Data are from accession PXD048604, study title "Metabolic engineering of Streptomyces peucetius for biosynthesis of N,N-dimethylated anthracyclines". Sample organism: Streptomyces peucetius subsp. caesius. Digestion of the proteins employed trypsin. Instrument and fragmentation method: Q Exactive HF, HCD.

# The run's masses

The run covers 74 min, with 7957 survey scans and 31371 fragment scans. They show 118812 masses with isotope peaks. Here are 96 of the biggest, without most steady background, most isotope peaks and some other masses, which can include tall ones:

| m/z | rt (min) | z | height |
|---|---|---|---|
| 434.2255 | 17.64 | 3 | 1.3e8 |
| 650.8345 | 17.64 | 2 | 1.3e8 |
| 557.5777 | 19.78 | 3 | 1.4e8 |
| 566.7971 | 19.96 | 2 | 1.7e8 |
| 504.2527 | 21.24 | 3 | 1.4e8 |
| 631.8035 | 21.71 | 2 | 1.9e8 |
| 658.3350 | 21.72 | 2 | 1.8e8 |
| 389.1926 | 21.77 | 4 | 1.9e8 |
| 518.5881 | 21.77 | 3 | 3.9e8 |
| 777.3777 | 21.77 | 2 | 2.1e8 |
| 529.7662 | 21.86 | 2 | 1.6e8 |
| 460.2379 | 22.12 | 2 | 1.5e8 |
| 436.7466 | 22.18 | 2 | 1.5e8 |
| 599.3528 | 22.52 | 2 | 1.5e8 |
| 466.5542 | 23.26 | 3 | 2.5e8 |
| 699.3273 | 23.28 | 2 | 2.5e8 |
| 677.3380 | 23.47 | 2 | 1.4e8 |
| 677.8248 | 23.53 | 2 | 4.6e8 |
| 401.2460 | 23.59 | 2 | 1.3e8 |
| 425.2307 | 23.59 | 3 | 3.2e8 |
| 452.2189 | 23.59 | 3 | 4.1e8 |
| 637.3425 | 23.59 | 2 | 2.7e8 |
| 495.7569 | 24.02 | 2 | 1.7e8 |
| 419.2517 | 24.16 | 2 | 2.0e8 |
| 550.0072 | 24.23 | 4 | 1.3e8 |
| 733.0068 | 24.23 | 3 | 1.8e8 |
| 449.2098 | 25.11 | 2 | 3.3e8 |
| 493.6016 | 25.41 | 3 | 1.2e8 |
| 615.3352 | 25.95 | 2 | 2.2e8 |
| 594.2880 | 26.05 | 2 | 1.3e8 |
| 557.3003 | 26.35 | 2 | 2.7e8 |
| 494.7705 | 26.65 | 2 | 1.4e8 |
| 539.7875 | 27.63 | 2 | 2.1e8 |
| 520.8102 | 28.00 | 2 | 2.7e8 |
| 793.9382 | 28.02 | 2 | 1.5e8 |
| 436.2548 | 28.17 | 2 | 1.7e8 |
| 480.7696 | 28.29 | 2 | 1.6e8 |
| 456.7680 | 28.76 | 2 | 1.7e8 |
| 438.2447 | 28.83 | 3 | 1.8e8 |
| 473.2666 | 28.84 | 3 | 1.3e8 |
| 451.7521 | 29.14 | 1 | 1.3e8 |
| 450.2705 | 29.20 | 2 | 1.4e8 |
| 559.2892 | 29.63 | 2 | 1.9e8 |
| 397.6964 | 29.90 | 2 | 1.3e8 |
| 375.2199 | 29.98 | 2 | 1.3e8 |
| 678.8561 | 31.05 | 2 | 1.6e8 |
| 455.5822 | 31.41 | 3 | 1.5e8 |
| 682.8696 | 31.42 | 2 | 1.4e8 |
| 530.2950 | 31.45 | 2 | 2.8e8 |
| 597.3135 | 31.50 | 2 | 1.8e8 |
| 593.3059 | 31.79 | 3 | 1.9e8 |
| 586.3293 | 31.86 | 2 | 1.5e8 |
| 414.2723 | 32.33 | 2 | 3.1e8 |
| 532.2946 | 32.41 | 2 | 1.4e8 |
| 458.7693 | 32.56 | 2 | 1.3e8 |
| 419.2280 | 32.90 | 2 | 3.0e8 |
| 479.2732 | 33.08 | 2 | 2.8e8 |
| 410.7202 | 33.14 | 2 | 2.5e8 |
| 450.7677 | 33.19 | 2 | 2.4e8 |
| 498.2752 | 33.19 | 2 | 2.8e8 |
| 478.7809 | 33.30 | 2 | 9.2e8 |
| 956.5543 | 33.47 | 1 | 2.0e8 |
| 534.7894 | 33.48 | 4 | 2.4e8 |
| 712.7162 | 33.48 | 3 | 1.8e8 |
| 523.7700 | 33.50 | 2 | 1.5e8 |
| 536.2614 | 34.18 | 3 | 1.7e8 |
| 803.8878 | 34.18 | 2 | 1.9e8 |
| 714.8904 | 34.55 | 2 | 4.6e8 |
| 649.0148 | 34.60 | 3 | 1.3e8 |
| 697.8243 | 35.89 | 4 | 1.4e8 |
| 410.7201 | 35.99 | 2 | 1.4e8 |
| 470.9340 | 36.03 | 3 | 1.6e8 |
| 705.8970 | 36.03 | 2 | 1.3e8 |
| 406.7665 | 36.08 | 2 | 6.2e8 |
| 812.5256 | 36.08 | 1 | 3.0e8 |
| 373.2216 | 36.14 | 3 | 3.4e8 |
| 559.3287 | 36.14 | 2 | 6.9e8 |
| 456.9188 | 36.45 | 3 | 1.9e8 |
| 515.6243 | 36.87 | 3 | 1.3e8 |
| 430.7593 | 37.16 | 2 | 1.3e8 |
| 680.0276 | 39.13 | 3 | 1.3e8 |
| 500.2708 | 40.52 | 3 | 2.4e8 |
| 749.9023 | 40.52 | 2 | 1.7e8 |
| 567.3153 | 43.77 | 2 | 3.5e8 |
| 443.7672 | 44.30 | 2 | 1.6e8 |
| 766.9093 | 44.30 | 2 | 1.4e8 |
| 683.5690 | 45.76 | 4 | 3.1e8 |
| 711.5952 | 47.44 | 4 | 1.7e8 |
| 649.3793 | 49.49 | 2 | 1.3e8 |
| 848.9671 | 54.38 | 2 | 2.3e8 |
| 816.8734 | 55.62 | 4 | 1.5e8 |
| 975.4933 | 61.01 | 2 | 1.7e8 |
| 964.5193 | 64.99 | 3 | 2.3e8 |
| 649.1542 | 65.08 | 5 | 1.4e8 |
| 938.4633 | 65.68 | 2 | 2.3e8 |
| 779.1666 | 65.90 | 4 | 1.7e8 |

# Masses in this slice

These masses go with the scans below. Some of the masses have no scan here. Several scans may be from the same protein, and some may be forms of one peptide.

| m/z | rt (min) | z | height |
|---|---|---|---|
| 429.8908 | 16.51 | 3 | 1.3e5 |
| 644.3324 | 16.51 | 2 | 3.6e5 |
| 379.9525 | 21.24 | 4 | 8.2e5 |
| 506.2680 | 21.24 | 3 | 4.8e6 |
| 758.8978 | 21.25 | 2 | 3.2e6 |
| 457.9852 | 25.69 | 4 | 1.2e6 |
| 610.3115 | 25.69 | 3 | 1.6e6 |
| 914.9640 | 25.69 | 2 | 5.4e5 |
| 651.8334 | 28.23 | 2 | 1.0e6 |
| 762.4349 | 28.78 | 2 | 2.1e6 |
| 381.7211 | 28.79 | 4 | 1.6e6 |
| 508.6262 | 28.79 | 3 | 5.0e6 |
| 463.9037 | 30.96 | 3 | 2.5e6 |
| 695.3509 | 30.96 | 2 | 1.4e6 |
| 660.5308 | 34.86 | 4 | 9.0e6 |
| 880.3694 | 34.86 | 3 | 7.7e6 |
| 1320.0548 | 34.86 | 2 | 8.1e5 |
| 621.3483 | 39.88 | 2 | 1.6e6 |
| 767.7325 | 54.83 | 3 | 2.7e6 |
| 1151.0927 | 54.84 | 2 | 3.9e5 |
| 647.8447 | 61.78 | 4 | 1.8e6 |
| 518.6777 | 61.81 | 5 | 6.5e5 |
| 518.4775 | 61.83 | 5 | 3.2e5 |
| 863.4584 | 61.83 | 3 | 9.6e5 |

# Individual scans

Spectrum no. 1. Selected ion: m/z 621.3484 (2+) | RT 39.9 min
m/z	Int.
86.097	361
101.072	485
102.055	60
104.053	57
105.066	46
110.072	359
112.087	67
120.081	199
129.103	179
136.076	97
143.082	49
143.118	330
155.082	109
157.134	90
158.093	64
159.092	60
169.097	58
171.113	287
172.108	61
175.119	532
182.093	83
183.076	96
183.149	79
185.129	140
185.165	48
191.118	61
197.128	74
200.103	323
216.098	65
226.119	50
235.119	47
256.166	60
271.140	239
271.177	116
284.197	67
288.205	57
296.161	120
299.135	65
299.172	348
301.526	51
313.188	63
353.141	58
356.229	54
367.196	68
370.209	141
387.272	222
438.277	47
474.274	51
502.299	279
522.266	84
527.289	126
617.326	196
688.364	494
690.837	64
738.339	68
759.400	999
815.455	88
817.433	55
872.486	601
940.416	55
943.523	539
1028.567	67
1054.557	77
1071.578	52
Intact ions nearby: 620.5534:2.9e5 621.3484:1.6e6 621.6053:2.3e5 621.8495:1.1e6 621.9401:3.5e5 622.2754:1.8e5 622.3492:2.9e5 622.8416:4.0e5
Call: VAQALAADDVLR (prob. 0.99)
Ion assignments: {"y7": 759.400, "y8": 872.486, "y9": 943.523, "y1": 175.119, "y6": 688.364, "immonium Q": 101.072, "immonium L/I": 86.097, "b3": 299.172, "a2": 143.118, "internal AQ": 200.103, "b2": 171.113, "y4": 502.299, "internal AQA": 271.140, "y3": 387.272, "y5": 617.326, "b4": 370.209, "internal AL": 185.129, "y10-H2O 2+": 527.289, "a3": 271.177, "internal AL-CO": 157.134, "y10-NH3": 1054.557, "immonium R-NH3": 112.087, "y1-NH3": 158.093, "internal QAL": 313.188, "internal AQ-CO": 172.108, "internal ALA": 256.166, "y2": 288.205, "y10": 1071.578, "internal AA": 143.082}

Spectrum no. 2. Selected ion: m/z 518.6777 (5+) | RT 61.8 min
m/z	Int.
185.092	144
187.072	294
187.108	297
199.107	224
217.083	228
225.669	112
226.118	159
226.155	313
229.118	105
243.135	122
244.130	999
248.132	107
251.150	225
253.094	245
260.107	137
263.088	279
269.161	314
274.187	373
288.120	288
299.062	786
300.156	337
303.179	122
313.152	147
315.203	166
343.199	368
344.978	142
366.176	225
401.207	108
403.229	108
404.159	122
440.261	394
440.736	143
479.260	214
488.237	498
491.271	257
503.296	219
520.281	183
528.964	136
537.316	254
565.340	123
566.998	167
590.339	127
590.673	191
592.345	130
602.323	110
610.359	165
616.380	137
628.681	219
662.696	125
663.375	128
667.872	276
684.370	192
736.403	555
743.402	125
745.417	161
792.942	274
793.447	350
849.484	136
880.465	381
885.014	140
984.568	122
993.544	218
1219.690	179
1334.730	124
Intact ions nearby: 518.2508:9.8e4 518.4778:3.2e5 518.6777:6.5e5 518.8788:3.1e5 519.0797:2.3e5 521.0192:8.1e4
Call: SGVVC[Carbamidomethyl]TTDALLHDLLLHRVPKDE selected as M+1 (prob. 0.99)
Ion assignments: {"b3": 244.130, "y12 2+": 736.403, "y4": 488.237, "y7": 880.465, "b4": 343.199, "y13 2+ isotope": 793.447, "internal DAL": 300.156, "internal TDA": 288.120, "y2": 263.088, "y11 2+": 667.872, "y13 2+": 792.942, "y12 3+": 491.271, "internal LHD": 366.176, "y16 3+": 628.681, "y8": 993.544, "internal LLHD": 479.260, "y15 3+ isotope": 590.673, "a4": 315.203, "y10 2+": 610.359, "b3-H2O": 226.118, "y7 2+": 440.736, "y15 2+": 885.014, "y13 3+": 528.964, "y14 2+": 849.484, "y15 3+": 590.339, "y6": 743.402, "y11": 1334.730}

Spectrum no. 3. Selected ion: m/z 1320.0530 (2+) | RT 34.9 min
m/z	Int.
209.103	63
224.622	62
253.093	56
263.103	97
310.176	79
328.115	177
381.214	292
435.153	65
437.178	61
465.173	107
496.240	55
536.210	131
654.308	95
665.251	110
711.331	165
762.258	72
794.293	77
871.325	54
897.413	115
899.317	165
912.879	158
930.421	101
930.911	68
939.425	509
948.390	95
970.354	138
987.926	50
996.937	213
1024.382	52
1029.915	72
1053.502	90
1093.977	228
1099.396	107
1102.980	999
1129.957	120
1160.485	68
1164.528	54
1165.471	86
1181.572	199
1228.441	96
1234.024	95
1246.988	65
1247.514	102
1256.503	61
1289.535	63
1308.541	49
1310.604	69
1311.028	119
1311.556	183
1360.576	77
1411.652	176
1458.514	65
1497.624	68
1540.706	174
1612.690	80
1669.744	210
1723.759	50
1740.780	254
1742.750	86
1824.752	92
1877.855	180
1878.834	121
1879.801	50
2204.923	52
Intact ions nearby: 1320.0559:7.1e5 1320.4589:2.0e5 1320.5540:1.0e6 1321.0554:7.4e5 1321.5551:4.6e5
Call: GDFDPDDHAEETEQRWGGTDAYK (prob. 0.99)
Ion assignments: {"y19 2+": 1102.980, "y16 2+": 939.425, "y3": 381.214, "y15": 1740.780, "y19-H2O 2+": 1093.977, "y17 2+": 996.937, "y14": 1669.744, "y10": 1181.572, "y16": 1877.855, "internal DPD": 328.115, "y12": 1411.652, "y13": 1540.706, "y7": 711.331, "b8": 899.317, "b9": 970.354, "internal PDDHA": 536.210, "b20 2+": 1129.957, "precursor-H2O 2+": 1311.028, "y8": 897.413, "b12 2+": 665.251, "b10": 1099.396, "internal PDDH": 465.173, "y16-H2O 2+": 930.421, "internal DF": 263.103, "b11": 1228.441, "y21 2+": 1234.024, "y6": 654.308, "y9": 1053.502, "b21 2+": 1165.471, "y2": 310.176, "b7": 762.258, "y11": 1310.604, "y20 2+": 1160.485, "y16-NH3 2+": 930.911, "b22 2+": 1246.988, "b4": 435.153, "b13": 1458.514, "internal HA": 209.103, "internal DH": 253.093, "y4": 496.240, "a8": 871.325, "y10-NH3": 1164.528, "y19": 2204.923, "y15-NH3": 1723.759, "y17-H2O 2+": 987.926}

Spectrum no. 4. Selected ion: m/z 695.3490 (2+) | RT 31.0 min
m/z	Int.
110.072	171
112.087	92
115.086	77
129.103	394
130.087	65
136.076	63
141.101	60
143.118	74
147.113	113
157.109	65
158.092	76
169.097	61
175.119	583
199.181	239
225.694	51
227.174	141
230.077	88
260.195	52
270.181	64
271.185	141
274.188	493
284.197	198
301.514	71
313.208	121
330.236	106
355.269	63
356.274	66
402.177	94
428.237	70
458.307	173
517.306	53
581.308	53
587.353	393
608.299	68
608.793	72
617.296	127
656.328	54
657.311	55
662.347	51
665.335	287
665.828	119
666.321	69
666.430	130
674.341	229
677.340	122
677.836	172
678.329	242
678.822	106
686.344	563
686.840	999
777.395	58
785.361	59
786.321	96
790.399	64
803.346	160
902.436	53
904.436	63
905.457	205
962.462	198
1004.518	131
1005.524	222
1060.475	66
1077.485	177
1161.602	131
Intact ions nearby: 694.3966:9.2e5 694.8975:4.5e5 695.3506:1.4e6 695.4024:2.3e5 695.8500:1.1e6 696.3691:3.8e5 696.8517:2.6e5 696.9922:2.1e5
Call: RRDEMDELGIR (prob. 0.99)
Ion assignments: {"precursor-NH3 2+": 686.840, "y1": 175.119, "precursor-H2O 2+": 686.344, "y5": 587.353, "internal LGI": 284.197, "y8": 962.462, "y9": 1077.485, "y4": 458.307, "b6": 803.346, "y10 2+": 617.296, "b2": 313.208, "b6-NH3": 786.321, "b6 2+": 402.177, "immonium R-NH3": 112.087, "y1-NH3": 158.092, "y10-NH3 2+": 608.793, "b3": 428.237, "b10 2+": 608.299, "y9-NH3": 1060.475, "y1-H2O": 157.109}

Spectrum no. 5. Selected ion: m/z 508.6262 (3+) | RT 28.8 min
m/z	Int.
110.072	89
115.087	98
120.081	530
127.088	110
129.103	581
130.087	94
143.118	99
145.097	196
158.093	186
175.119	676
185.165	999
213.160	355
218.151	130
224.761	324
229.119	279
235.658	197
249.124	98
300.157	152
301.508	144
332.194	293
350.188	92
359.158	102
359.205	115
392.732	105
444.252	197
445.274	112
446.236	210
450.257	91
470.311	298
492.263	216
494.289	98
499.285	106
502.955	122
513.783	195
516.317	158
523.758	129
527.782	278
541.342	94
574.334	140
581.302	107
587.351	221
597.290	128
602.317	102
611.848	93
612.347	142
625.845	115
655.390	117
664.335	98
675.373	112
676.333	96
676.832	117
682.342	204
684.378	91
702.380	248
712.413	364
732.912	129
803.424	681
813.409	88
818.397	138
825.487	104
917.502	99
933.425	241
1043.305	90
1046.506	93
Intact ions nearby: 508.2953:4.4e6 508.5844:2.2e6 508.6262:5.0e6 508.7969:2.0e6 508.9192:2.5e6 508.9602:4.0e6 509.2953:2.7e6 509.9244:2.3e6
Call: RRPGMTIGNAPVVR (prob. 0.99)
Ion assignments: {"y1": 175.119, "y7": 712.413, "y4": 470.311, "b10 2+": 527.782, "b9 2+": 492.263, "b6-NH3": 682.342, "y4 2+": 235.658, "y1-NH3": 158.093, "precursor-NH3 3+": 502.955, "y6": 655.390, "b12 2+": 625.845, "b13 2+": 675.373, "b5-NH3": 581.302, "y8": 825.487, "y5": 541.342, "b6 2+": 350.188, "b4-NH3": 450.257, "y13 2+": 684.378}
Probable second peptide in the scan: VLTDAAINAK, 2+, precursor 508.29. Ions: b2 213.160, y2 218.151, y3 332.194, y4 445.274, y5 516.317, y6 587.351, y7 702.380, y8 803.424

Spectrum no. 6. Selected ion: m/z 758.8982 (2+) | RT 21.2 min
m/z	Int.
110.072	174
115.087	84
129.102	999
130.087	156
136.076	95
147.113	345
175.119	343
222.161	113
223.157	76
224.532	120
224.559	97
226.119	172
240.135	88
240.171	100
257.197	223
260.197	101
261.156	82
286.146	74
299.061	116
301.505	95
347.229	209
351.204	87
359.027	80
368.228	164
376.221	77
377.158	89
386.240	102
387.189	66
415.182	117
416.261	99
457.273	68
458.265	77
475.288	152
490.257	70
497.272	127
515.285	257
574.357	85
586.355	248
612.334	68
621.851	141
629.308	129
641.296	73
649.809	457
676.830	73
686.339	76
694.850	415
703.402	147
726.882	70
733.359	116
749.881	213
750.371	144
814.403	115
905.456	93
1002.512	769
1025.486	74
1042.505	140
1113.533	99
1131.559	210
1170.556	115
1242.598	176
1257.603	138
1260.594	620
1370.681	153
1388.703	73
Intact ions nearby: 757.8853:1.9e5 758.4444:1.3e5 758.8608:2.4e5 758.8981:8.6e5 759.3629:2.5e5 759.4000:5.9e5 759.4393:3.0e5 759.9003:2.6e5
Call: KKEEPSDEVQSIK (prob. 0.99)
Ion assignments: {"y1-H2O": 129.102, "y9": 1002.512, "y11": 1260.594, "y12 2+": 694.850, "y1": 147.113, "b4": 515.285, "b2": 257.197, "precursor-H2O 2+": 749.881, "y10": 1131.559, "y3": 347.229, "y11-H2O": 1242.598, "b3-H2O": 368.228, "y1-NH3": 130.087, "b12": 1370.681, "y4": 475.288, "y6": 703.402, "precursor-NH3 2+": 750.371, "b9": 1042.505, "b11": 1257.603, "b11 2+": 629.308, "b4-H2O": 497.272, "b10": 1170.556, "b7": 814.403, "b3": 386.240, "y2": 260.197, "b2-NH3": 240.171, "y10-H2O": 1113.533, "y8": 905.456, "y5": 574.357, "y4-NH3": 458.265, "y12-NH3 2+": 686.339, "b9-NH3": 1025.486, "y12": 1388.703, "b12-H2O 2+": 676.830, "y4-H2O": 457.273, "b5": 612.334, "internal KEE": 387.189}

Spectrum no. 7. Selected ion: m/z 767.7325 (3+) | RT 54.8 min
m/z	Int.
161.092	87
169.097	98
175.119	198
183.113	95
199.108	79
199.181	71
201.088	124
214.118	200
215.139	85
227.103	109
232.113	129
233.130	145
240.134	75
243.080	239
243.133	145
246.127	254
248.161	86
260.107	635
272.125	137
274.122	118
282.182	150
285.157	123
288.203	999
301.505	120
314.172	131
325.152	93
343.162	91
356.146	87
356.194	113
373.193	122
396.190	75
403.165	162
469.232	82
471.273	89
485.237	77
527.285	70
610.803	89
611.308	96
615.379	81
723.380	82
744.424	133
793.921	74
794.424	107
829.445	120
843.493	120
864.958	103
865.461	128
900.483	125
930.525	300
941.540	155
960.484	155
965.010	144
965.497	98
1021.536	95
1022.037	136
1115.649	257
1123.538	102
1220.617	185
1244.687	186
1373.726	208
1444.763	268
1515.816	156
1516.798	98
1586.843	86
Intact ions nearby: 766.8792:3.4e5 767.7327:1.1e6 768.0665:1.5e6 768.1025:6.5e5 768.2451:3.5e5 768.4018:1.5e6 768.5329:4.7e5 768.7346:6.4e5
Call: VC[Carbamidomethyl]LEAAAAAAEEGKSVEVLDLR (prob. 0.99)
Ion assignments: {"y2": 288.203, "b2": 260.107, "y8": 930.525, "y13": 1444.763, "y10": 1115.649, "internal C[Carbamidomethyl]L-CO": 246.127, "y12": 1373.726, "internal AAA": 214.118, "y1": 175.119, "y11": 1244.687, "internal C[Carbamidomethyl]LE": 403.165, "y14": 1515.816, "internal LE": 243.133, "y19 2+": 965.010, "internal EAA": 272.125, "y20 2+ isotope": 1022.037, "y6": 744.424, "internal LEA": 314.172, "a2": 232.113, "y17 2+ isotope": 865.461, "y18 2+": 900.483, "internal EA": 201.088, "internal AAAA": 285.157, "b3": 373.193, "y7": 843.493, "y16 2+": 829.445, "internal C[Carbamidomethyl]L": 274.122, "y15 2+ isotope": 794.424, "y17 2+": 864.958, "y20 2+": 1021.536, "internal EAAA": 343.162, "y15": 1586.843, "internal LE-CO": 215.139, "y5": 615.379, "y15 2+": 793.921}

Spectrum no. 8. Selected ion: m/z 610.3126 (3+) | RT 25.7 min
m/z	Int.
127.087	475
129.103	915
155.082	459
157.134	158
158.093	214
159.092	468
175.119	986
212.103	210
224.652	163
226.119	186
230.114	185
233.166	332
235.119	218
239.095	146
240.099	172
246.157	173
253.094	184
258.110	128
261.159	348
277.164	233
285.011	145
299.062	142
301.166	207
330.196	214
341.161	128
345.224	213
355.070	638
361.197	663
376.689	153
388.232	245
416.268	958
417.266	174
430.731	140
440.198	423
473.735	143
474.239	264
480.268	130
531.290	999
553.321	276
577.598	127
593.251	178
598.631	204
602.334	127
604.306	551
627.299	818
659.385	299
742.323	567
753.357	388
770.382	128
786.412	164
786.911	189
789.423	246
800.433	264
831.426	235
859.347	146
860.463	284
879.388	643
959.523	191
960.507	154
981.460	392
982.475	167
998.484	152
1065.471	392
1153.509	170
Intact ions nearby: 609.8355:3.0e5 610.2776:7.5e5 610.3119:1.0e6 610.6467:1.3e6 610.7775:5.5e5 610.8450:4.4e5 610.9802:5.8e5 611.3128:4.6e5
Call: QEAARVDLDGDKDAVAR (prob. 0.99)
Ion assignments: {"y5": 531.290, "y1": 175.119, "precursor-H2O 3+": 604.306, "b9-NH3": 981.460, "b7-NH3": 753.357, "y6": 659.385, "y8": 831.426, "y1-NH3": 158.093, "y6 2+": 330.196, "y3": 345.224, "y15 2+ isotope": 786.911, "a2": 230.114, "y2": 246.157, "b2-H2O": 240.099, "b11-NH3": 1153.509, "y15 2+": 786.412, "b7-H2O 2+": 376.689, "b9": 998.484, "y9 2+": 473.735, "b2": 258.110, "b7": 770.382}

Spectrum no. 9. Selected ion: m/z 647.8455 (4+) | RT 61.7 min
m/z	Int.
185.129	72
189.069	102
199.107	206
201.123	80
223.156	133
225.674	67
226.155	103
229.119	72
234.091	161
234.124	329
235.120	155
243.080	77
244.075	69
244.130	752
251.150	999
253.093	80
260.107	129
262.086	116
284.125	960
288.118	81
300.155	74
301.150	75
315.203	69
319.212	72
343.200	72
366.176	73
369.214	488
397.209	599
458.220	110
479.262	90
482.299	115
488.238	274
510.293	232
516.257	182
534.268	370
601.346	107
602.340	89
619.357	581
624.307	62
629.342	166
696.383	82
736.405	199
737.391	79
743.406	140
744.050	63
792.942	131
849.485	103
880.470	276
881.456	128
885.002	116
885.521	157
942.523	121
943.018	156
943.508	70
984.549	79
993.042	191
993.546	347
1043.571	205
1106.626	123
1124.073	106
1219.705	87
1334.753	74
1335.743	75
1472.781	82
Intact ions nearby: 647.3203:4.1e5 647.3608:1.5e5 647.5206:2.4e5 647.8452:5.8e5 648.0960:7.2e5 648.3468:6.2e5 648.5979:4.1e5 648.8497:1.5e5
Call: SGVVC[Carbamidomethyl]TTDALLHDLLLHRVPKDE (prob. 0.99)
Ion assignments: {"b3": 244.130, "y8": 993.546, "y7": 880.470, "y4": 488.238, "y18 2+": 1043.571, "y12 2+": 736.405, "y17 2+": 993.042, "y16 2+ isotope": 943.018, "y6": 743.406, "y13 2+": 792.942, "y9": 1106.626, "y16 2+": 942.523, "y15 2+": 885.002, "y10-H2O 2+": 601.346, "y14 2+": 849.485, "internal LLHD": 479.262, "y10": 1219.705, "internal TDA": 288.118, "y17-NH3 2+": 984.549, "y11": 1334.753, "internal DAL": 300.155, "internal LHD": 366.176, "b4": 343.200, "a4": 315.203}

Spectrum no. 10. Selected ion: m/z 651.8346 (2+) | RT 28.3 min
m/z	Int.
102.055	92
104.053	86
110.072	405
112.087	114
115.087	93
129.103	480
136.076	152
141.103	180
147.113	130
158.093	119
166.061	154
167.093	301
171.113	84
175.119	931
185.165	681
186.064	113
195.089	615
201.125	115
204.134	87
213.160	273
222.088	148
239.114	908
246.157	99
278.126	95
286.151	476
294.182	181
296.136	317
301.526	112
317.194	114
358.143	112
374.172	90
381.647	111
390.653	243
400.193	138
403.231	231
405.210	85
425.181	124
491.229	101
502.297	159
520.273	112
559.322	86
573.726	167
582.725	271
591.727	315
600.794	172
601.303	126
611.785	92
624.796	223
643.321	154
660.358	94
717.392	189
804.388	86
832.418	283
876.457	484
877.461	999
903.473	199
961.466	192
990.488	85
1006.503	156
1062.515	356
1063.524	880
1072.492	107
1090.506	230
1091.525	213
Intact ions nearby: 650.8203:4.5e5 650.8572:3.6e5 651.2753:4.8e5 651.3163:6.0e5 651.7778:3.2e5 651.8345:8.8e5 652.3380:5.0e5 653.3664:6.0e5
Call: LVEEDGTEIAAR (prob. 0.99)
Ion assignments: {"y1": 175.119, "a2": 185.165, "y8": 832.418, "b2": 213.160, "y10": 1090.506, "y9": 961.466, "y7": 717.392, "precursor-NH3 2+": 643.321, "y1-NH3": 158.093, "y3": 317.194, "immonium R-NH3": 112.087, "y10-H2O": 1072.492, "y2": 246.157, "immonium E": 102.055, "y5": 559.322}

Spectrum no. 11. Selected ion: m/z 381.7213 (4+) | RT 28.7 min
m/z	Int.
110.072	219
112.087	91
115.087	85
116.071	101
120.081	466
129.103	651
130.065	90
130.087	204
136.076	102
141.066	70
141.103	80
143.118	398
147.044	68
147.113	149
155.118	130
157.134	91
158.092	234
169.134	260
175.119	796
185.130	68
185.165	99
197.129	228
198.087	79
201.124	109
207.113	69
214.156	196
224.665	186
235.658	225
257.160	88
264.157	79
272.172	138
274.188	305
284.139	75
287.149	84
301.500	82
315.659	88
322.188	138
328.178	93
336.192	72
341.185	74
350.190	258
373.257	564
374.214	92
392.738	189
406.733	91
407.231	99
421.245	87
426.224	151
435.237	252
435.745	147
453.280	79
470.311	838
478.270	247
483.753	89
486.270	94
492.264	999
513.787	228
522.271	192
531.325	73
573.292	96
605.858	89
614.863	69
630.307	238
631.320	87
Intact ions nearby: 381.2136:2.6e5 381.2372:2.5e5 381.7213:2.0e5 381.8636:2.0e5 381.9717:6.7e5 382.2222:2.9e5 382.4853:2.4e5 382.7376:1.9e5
Same neutral mass as scan 5, at another charge and at about the same time. Shared peaks include scan 5's b6 2+, b9 2+, y1, y4 and y4 2+.
Call: RRPGMTIGNAPVVR (prob. 0.99)
Ion assignments: {"b9 2+": 492.264, "y4": 470.311, "y1": 175.119, "y3": 373.257, "y2": 274.188, "internal PV-CO": 169.134, "b6 2+": 350.190, "y1-NH3": 158.092, "internal PV": 197.129, "y4 2+": 235.658, "b7 2+": 406.733, "immonium R-NH3": 112.087, "b9-NH3 2+": 483.753, "y2-NH3": 257.160, "y4-NH3": 453.280, "b6-H2O 2+": 341.185}

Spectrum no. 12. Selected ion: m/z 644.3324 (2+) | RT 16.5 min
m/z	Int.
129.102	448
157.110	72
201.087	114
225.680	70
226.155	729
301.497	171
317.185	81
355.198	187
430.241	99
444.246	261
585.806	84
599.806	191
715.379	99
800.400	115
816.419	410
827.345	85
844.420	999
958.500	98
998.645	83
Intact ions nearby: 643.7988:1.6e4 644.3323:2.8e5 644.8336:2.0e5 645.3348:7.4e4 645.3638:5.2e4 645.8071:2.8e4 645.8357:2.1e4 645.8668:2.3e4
Call: RTTAPSTEPKEA (prob. 0.85); or RTTAPTTDPKEA (prob. 0.05)
Ion assignments under the best match: {"b8": 844.420, "internal PK": 226.155, "a8": 816.419, "y4": 444.246, "b11 2+": 599.806, "internal EPK": 355.198, "y2-H2O": 201.087, "b4": 430.241, "b7": 715.379}

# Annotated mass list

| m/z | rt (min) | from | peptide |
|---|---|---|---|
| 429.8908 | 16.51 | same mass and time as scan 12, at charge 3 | RTTAPSTEPKEA |
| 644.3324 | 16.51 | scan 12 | RTTAPSTEPKEA |
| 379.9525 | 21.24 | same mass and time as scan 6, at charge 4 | KKEEPSDEVQSIK |
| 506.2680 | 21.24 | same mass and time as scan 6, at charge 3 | KKEEPSDEVQSIK |
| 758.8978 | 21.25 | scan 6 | KKEEPSDEVQSIK |
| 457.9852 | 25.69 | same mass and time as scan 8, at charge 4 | QEAARVDLDGDKDAVAR |
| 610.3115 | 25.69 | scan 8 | QEAARVDLDGDKDAVAR |
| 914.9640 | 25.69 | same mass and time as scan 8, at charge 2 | QEAARVDLDGDKDAVAR |
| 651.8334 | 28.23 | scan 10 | LVEEDGTEIAAR |
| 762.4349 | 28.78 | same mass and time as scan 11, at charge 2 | RRPGMTIGNAPVVR |
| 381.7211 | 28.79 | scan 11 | RRPGMTIGNAPVVR |
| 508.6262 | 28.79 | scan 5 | RRPGMTIGNAPVVR |
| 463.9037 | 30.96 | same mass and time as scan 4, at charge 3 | RRDEMDELGIR |
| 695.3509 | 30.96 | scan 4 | RRDEMDELGIR |
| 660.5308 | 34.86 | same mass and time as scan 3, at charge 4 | GDFDPDDHAEETEQRWGGTDAYK |
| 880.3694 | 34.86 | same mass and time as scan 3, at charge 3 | GDFDPDDHAEETEQRWGGTDAYK |
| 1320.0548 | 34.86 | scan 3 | GDFDPDDHAEETEQRWGGTDAYK |
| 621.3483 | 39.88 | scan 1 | VAQALAADDVLR |
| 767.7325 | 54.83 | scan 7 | VC[Carbamidomethyl]LEAAAAAAEEGKSVEVLDLR |
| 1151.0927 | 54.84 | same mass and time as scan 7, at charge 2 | VC[Carbamidomethyl]LEAAAAAAEEGKSVEVLDLR |
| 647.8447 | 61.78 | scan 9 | SGVVC[Carbamidomethyl]TTDALLHDLLLHRVPKDE |
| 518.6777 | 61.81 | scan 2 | SGVVC[Carbamidomethyl]TTDALLHDLLLHRVPKDE selected as M+1 |
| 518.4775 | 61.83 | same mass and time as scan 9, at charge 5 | SGVVC[Carbamidomethyl]TTDALLHDLLLHRVPKDE |
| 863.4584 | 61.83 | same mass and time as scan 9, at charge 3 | SGVVC[Carbamidomethyl]TTDALLHDLLLHRVPKDE |